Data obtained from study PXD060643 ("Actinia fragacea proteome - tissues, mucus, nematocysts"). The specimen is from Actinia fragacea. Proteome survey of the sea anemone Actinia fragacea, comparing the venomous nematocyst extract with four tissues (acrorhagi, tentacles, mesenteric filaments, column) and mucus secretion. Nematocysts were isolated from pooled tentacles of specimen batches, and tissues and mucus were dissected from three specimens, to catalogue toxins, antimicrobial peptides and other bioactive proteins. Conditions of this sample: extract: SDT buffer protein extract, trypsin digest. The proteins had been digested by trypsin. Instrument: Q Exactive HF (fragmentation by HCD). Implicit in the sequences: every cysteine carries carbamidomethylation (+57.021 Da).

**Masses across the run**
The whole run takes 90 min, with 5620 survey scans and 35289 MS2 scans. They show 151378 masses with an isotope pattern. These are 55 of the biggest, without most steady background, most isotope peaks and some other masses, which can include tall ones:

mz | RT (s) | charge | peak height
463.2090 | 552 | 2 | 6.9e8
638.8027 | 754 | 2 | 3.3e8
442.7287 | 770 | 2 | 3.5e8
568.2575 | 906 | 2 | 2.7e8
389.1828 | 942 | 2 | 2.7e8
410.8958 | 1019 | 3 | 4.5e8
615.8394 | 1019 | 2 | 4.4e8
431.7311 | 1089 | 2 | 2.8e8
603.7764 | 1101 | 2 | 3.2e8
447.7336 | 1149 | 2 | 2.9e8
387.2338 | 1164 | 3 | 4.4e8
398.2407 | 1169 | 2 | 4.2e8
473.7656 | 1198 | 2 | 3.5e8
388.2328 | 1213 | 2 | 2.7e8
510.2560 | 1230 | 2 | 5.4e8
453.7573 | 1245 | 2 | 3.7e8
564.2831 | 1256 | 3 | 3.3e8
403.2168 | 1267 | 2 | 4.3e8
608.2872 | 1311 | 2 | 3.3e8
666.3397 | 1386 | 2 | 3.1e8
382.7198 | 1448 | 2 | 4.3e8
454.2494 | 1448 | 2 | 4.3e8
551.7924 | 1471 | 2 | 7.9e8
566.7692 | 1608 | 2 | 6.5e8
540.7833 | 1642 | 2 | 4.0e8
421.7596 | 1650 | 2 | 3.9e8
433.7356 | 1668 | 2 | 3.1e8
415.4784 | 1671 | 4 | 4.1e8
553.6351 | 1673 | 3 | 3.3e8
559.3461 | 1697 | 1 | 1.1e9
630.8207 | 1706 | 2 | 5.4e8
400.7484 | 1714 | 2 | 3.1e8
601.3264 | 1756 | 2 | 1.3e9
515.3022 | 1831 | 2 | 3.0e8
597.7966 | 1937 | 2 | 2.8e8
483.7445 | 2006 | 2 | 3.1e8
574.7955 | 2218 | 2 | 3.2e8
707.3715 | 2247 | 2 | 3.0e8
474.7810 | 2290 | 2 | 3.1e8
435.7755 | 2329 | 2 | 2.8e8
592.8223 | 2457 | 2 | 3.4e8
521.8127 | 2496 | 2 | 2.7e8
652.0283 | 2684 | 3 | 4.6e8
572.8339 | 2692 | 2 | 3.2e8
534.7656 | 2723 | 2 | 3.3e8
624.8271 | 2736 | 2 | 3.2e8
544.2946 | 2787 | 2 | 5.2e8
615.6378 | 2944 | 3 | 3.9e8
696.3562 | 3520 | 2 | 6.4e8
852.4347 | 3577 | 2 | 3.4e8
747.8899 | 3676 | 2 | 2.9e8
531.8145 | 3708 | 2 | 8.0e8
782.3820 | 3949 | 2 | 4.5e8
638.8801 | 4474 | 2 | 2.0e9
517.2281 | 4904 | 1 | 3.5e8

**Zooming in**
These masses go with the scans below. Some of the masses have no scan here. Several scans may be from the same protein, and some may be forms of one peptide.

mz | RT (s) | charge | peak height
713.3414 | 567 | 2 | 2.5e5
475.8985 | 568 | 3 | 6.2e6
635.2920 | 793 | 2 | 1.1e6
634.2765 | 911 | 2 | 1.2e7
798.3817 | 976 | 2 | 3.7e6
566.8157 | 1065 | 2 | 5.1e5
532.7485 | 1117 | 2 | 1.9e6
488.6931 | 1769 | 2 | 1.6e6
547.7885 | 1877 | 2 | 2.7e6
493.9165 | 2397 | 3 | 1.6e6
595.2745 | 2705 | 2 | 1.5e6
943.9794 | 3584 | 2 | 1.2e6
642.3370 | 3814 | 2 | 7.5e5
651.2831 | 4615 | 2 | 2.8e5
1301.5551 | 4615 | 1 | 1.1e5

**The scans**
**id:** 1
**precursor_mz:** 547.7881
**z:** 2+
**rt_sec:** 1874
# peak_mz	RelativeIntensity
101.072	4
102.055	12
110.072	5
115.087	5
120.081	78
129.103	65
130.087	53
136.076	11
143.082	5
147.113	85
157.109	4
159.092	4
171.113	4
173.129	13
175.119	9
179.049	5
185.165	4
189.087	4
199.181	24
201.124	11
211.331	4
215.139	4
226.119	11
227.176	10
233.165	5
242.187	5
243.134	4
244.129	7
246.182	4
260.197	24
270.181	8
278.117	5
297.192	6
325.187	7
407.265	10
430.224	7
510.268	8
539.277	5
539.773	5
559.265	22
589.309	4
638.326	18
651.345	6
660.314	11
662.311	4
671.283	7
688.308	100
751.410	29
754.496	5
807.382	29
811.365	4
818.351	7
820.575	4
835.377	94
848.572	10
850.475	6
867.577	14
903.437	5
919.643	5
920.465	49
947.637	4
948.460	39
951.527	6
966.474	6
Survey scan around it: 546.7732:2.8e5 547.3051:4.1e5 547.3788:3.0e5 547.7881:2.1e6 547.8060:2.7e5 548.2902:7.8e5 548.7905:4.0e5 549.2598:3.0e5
Labelled peaks: imm. E 102.06 | imm. F 120.08 | y_1-H2O 129.10 | y_1-NH3 130.09 | y_1 147.11 | internal-LE-CO 215.14 | y_2-H2O 242.19 | internal-LE 243.13 | y_2 260.20 | y_3 407.27 | b_3 430.22 | parent-NH3^2+ 539.28 | b_4 559.27 | a_5 660.31 | b_5-NH3 671.28 | b_5 688.31 | a_6 807.38 | b_6-NH3 818.35 | b_6 835.38 | a_7 920.47 | b_7 948.46
Best match: RCLEEFLK
Match probability: 0.99

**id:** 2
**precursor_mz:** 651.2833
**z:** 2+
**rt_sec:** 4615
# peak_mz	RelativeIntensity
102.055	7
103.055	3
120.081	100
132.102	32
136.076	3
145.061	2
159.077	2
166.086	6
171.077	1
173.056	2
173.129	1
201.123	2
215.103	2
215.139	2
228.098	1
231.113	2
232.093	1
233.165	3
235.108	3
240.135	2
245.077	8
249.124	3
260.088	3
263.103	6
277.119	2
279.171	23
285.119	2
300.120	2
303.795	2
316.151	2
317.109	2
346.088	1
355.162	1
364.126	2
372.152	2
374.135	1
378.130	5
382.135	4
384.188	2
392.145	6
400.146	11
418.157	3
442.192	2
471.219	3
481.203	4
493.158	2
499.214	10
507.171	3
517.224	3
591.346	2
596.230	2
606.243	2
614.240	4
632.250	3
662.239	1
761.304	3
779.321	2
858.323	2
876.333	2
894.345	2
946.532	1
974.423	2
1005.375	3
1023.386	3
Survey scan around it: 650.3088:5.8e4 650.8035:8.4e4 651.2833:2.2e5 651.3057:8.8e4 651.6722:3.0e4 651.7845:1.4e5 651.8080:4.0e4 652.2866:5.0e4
Labelled peaks: imm. E 102.06 | imm. F 120.08 | y_1 132.10 | a_2 145.06 | internal-GT 159.08 | b_2 173.06 | internal-TV-CO 173.13 | internal-TV 201.12 | internal-VD 215.10 | a_3 232.09 | internal-DF-CO 235.11 | internal-DE 245.08 | internal-EF-CO 249.12 | b_3 260.09 | internal-DF 263.10 | internal-EF 277.12 | y_2 279.17 | internal-TVD 316.15 | b_4 317.11 | internal-FDE-H2O 374.14 | internal-DFD 378.13 | internal-FDE 392.15 | b_5-H2O 400.15 | b_5 418.16 | b_6-H2O 499.21 | internal-DFDE 507.17 | b_6 517.22 | b_7-H2O 614.24 | b_7 632.25 | b_8-H2O 761.30 | b_8 779.32 | b_9-H2O 876.33 | b_9 894.35 | b_10-H2O 1005.38 | b_10 1023.39
Best match: DGSGTVDFDEFI
Match probability: 0.99

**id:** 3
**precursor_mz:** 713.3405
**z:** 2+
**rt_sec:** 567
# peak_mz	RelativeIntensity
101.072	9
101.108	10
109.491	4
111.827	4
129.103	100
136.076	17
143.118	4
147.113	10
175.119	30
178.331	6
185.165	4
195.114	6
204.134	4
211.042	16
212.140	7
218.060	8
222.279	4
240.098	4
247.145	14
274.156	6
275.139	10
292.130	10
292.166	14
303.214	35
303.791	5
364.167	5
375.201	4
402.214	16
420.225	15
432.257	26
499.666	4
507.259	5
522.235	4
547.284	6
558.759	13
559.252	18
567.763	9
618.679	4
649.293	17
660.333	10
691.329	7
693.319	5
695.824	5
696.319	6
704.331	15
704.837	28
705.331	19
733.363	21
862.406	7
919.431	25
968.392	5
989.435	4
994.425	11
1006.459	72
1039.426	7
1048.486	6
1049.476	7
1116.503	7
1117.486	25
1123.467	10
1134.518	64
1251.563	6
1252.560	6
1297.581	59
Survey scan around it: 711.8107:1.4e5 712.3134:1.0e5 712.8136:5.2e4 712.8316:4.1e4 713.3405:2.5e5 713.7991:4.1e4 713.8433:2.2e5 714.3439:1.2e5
Labelled peaks: imm. Q 101.07 | a_1 101.11 | imm. Y 136.08 | y_1 175.12 | b_2-H2O 274.16 | b_2-NH3 275.14 | internal-YQ 292.13 | b_2 292.17 | y_2 303.21 | b_3-H2O 402.21 | b_3 420.23 | y_3 432.26 | b_4 507.26 | y_4 547.28 | y_9-H2O^2+ 558.76 | y_9-NH3^2+ 559.25 | y_9^2+ 567.76 | y_10^2+ 649.29 | b_6 693.32 | parent-H2O^2+ 704.33 | y_5 733.36 | y_6 862.41 | y_7 919.43 | y_8-NH3 989.44 | b_8 994.43 | y_8 1006.46 | y_9-H2O 1116.50 | y_9-NH3 1117.49 | b_9 1123.47 | y_9 1134.52 | b_10 1251.56 | b_10 isotope 1252.56 | y_10 1297.58
Best match: KYQSGEWDEKR
Match probability: 0.99

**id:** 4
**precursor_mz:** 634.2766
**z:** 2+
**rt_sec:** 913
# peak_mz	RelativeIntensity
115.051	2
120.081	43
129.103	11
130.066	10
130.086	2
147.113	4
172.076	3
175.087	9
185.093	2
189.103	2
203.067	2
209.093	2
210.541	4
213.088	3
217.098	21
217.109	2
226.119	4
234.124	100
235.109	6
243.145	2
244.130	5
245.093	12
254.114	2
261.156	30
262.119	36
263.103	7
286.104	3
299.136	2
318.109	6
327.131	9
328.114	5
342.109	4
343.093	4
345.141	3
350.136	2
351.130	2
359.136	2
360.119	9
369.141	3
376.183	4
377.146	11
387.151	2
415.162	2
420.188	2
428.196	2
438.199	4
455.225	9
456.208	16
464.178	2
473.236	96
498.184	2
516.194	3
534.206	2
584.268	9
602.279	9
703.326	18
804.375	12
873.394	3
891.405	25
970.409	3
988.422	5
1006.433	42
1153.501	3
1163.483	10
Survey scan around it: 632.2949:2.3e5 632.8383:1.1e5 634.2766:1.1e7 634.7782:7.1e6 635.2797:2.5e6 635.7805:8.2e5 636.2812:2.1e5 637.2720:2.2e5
Labelled peaks: none made
Best match: unidentified

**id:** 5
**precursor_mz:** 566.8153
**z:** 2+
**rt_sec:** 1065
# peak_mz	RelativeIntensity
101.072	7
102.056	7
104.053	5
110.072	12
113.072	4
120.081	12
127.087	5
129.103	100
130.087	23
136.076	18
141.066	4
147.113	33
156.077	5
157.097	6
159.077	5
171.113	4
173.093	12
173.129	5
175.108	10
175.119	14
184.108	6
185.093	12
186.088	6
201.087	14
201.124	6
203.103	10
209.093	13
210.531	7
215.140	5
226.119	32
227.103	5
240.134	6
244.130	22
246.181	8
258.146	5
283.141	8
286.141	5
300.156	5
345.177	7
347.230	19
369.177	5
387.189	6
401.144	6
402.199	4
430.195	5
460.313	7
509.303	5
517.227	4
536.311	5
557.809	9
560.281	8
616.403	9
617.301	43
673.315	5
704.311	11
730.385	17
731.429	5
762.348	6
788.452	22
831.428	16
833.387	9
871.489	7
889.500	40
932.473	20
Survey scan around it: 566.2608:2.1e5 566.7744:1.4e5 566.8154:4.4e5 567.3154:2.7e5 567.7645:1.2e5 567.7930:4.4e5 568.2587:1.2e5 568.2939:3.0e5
Labelled peaks: y_1-H2O 129.10 | y_1-NH3 130.09 | y_1 147.11 | b_2-H2O 226.12 | b_2-NH3 227.10 | b_2 244.13 | y_2 246.18 | b_3 345.18 | y_3 347.23 | b_4 402.20 | y_4 460.31 | y_10^2+ 509.30 | b_5 517.23 | parent-H2O^2+ 557.81 | y_6 616.40 | b_7 673.32 | y_7 731.43 | y_8 788.45 | y_9-H2O 871.49 | y_9 889.50
Best match: DKTGDGVITVK
Match probability: 0.99

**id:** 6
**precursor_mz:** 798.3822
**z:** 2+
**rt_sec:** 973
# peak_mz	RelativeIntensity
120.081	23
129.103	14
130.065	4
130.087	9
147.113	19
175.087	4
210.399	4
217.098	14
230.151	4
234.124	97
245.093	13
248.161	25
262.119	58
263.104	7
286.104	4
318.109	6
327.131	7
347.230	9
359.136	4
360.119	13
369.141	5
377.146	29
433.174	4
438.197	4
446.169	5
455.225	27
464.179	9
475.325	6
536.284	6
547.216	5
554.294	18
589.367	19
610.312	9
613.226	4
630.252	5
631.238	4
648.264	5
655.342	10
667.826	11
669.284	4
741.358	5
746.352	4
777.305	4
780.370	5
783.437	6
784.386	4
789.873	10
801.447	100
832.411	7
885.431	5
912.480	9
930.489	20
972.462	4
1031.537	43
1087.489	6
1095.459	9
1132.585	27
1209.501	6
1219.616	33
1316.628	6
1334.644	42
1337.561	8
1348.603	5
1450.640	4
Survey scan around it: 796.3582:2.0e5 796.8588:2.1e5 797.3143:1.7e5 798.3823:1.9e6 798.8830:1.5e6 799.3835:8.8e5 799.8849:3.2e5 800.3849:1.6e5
Labelled peaks: none made
Best match: no peptide assigned

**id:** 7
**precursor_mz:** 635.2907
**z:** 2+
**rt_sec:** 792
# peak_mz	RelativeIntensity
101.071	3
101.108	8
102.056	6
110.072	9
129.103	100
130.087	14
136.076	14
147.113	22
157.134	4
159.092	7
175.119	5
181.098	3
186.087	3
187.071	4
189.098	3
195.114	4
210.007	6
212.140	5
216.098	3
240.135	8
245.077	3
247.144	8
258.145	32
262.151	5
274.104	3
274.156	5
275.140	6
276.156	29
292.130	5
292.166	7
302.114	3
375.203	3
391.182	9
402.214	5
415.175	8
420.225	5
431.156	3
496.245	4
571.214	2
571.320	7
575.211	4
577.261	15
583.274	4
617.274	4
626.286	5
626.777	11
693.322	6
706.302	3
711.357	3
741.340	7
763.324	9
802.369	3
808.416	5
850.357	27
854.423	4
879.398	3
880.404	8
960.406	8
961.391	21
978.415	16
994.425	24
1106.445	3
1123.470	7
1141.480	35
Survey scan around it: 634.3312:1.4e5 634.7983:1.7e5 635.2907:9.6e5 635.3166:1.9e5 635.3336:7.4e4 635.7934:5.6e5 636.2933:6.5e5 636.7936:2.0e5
Relative to scan 3, the neutral mass is about 156.10 Da lighter. Recurring here: scan 3's b_2, b_3, b_6, b_8 and b_9. Shifted by that mass: scan 3's y_2 to 147.11 (y_1 here), y_3 to 276.16 (y_2 here), y_4 to 391.18 (y_3 here), y_5 to 577.26 (y_4 here), y_6 to 706.30 (y_5 here).
Labelled peaks: imm. Q 101.07 | a_1 101.11 | imm. E 102.06 | y_1-H2O 129.10 | y_1-NH3 130.09 | imm. Y 136.08 | y_1 147.11 | imm. W 159.09 | internal-GE 187.07 | internal-QS 216.10 | internal-DE 245.08 | y_2-H2O 258.15 | internal-SGE 274.10 | b_2-H2O 274.16 | b_2-NH3 275.14 | y_2 276.16 | internal-YQ 292.13 | b_2 292.17 | internal-WD 302.11 | y_3 391.18 | b_3-H2O 402.21 | b_3 420.23 | internal-EWD 431.16 | y_4 577.26 | parent-H2O^2+ 626.29 | parent-NH3^2+ 626.78 | b_6 693.32 | y_5 706.30 | y_6 763.32 | y_7 850.36 | b_7 879.40 | y_8-H2O 960.41 | y_8-NH3 961.39 | y_8 978.42 | b_8 994.43 | b_9-NH3 1106.45 | b_9 1123.47 | y_9 1141.48
Best match: KYQSGEWDEK
Match probability: 0.99

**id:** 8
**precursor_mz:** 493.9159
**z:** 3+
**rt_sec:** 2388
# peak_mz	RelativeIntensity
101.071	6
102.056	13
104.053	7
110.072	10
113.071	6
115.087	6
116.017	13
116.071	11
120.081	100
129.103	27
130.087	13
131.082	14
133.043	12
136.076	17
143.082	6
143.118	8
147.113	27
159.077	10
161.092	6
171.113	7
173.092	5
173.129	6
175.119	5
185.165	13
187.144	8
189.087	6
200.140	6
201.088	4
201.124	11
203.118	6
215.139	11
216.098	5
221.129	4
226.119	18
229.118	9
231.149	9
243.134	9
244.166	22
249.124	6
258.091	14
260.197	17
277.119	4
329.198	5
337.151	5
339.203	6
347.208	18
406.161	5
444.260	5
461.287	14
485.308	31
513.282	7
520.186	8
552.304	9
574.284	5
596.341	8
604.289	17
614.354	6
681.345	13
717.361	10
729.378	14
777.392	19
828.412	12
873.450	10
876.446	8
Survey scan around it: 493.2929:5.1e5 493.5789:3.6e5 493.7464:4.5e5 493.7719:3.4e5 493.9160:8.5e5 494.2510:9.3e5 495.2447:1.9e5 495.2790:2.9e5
Labelled peaks: imm. Q 101.07 | imm. E 102.06 | imm. F 120.08 | y_1-H2O 129.10 | y_1-NH3 130.09 | imm. C(cam) 133.04 | y_1 147.11 | b_2 200.14 | y_2 260.20 | b_3-H2O 329.20 | internal-PQL 339.20 | b_3 347.21 | b_4 444.26 | y_4 485.31 | internal-PCFD 520.19 | y_5-H2O 596.34 | b_5 604.29 | y_5 614.35 | y_6 729.38 | y_7 876.45
Best match: KAFPCFDEPQLK
Match probability: 0.99

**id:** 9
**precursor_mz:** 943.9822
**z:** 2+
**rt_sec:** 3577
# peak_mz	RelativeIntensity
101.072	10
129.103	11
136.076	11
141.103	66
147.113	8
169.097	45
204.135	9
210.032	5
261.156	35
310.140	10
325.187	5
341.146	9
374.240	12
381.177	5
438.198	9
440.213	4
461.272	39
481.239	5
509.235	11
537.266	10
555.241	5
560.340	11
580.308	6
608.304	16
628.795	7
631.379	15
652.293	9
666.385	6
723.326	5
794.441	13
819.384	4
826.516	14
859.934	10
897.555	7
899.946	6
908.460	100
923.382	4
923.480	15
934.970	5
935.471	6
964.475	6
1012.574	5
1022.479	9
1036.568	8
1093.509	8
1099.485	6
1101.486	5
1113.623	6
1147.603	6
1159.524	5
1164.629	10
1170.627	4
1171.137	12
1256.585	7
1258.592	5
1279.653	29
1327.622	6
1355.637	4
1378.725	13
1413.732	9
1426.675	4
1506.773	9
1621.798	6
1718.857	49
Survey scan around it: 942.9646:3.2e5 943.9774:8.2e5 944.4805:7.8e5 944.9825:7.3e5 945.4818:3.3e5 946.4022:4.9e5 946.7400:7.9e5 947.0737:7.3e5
Labelled peaks: imm. Q 101.07 | y_1-H2O 129.10 | imm. Y 136.08 | a_2 141.10 | y_1 147.11 | b_2 169.10 | y_2 204.14 | y_3 261.16 | internal-PPD 310.14 | internal-PDQ 341.15 | y_4 374.24 | b_4 381.18 | internal-PPDQ 438.20 | internal-PDQV 440.21 | y_5 461.27 | a_5 481.24 | b_5 509.24 | internal-PPDQV 537.27 | internal-PDQVD 555.24 | y_6 560.34 | a_6 580.31 | b_6 608.30 | y_7 631.38 | internal-PPDQVD 652.29 | b_7 723.33 | y_8 794.44 | y_16^2+ 859.93 | y_17-NH3^2+ 899.95 | y_17^2+ 908.46 | y_9 923.48 | parent-H2O^2+ 934.97 | parent-NH3^2+ 935.47 | b_9 964.48 | y_10 1036.57 | b_10 1093.51 | y_11-NH3 1147.60 | y_11 1164.63 | b_11 1256.59 | y_12 1279.65 | b_12 1327.62 | y_13 1378.73 | b_13 1426.68 | y_14 1506.77 | y_15 1621.80 | y_16 1718.86
Best match: APPDQVDQLEYAVSIGGK
Match probability: 0.99

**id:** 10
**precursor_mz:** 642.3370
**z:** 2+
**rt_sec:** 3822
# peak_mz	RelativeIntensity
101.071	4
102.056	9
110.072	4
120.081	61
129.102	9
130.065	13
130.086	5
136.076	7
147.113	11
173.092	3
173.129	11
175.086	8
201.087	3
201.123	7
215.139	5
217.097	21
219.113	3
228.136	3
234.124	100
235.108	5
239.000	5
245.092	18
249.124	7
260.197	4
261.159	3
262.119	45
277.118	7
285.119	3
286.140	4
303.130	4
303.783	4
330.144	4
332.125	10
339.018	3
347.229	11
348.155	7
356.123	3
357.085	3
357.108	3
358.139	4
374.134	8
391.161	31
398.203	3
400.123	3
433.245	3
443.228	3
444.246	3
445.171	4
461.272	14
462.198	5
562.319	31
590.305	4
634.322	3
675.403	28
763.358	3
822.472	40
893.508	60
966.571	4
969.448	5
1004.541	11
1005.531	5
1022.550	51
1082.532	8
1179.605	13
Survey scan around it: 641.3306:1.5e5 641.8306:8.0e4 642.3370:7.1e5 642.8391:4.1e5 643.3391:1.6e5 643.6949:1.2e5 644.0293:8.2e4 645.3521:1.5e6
Labelled peaks: imm. E 102.06 | imm. F 120.08 | y_1-H2O 129.10 | y_1-NH3 130.09 | y_1 147.11 | internal-EA-CO 173.09 | internal-SL-CO 173.13 | internal-EA 201.09 | internal-SL 201.12 | internal-LT 215.14 | internal-AF 219.11 | a_2 234.12 | b_2-NH3 245.09 | internal-FE-CO 249.12 | y_2 260.20 | internal-FL 261.16 | b_2 262.12 | internal-FE 277.12 | internal-TNS-H2O 285.12 | internal-TNS 303.13 | internal-FEA-H2O 330.14 | y_3 347.23 | internal-FEA 348.16 | b_3-NH3 374.13 | b_3 391.16 | internal-AFLT 433.25 | y_4-NH3 444.25 | b_4-NH3 445.17 | y_4 461.27 | b_4 462.20 | y_5 562.32 | y_6 675.40 | y_7 822.47 | y_8 893.51 | y_9-H2O 1004.54 | y_9-NH3 1005.53 | y_9 1022.55
Best match: NFEAFLTNSLK
Match probability: 0.99

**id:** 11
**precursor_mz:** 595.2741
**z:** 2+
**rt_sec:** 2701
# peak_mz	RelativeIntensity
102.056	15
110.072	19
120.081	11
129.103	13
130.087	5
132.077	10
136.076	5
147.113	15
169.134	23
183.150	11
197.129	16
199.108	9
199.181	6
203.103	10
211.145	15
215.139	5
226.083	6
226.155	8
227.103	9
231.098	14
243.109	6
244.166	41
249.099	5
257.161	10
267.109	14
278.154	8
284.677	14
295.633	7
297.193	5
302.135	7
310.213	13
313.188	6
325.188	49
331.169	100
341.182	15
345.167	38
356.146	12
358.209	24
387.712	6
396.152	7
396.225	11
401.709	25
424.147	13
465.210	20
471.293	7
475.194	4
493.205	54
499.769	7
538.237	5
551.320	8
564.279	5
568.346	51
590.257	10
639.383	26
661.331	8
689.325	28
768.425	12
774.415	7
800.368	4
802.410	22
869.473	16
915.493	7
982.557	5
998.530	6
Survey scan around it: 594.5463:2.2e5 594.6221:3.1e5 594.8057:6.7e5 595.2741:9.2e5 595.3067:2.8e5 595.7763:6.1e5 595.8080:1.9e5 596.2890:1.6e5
Labelled peaks: imm. E 102.06 | imm. F 120.08 | y_1-H2O 129.10 | y_1-NH3 130.09 | imm. Y 136.08 | y_1 147.11 | b_2-NH3 226.08 | b_2 243.11 | y_2 278.15 | y_4 538.24 | y_6 800.37
Best match: NQFYVMEMK
Match probability: 0.90

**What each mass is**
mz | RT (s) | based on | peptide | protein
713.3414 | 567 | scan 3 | KYQSGEWDEKR | Calcyphosin-like protein (A0A6P8ICR7)
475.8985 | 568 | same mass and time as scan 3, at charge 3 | KYQSGEWDEKR | Calcyphosin-like protein (A0A6P8ICR7)
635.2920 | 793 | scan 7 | KYQSGEWDEK | Calcyphosin-like protein (A0A6P8ICR7)
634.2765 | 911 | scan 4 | no label | -
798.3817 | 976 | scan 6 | no label | -
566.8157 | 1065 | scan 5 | DKTGDGVITVK | Calcyphosin-like protein (A0A6P8ICR7)
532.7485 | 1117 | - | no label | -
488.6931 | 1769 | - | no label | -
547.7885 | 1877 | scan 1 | RCLEEFLK | Calcyphosin-like protein (A0A6P8ICR7)
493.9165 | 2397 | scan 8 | KAFPCFDEPQLK | Aminopeptidase (A0A6P8I2F1)
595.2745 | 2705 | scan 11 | NQFYVMEMK | Aminopeptidase (A0A6P8I2F1)
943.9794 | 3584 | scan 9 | APPDQVDQLEYAVSIGGK | Aminopeptidase (A0A6P8I2F1)
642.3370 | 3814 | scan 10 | NFEAFLTNSLK | Aminopeptidase (A0A6P8I2F1)
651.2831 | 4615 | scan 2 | DGSGTVDFDEFI | Calcyphosin-like protein (A0A6P8ICR7)
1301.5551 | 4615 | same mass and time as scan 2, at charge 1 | DGSGTVDFDEFI | Calcyphosin-like protein (A0A6P8ICR7)

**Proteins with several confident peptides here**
- Scans 1, 2, 3, 5 and 7: 5 peptides of Calcyphosin-like protein (LOC116299150, A0A6P8ICR7, Actinia tenebrosa). These scans cover residues 88-99, 122-132 and 145-162 of its 206 residues.
- Scans 8, 9, 10 and 11: 4 peptides of Aminopeptidase (LOC116295370, A0A6P8I2F1, Actinia tenebrosa). These scans cover residues 176-184, 197-207, 236-247 and 317-334 of its 912 residues.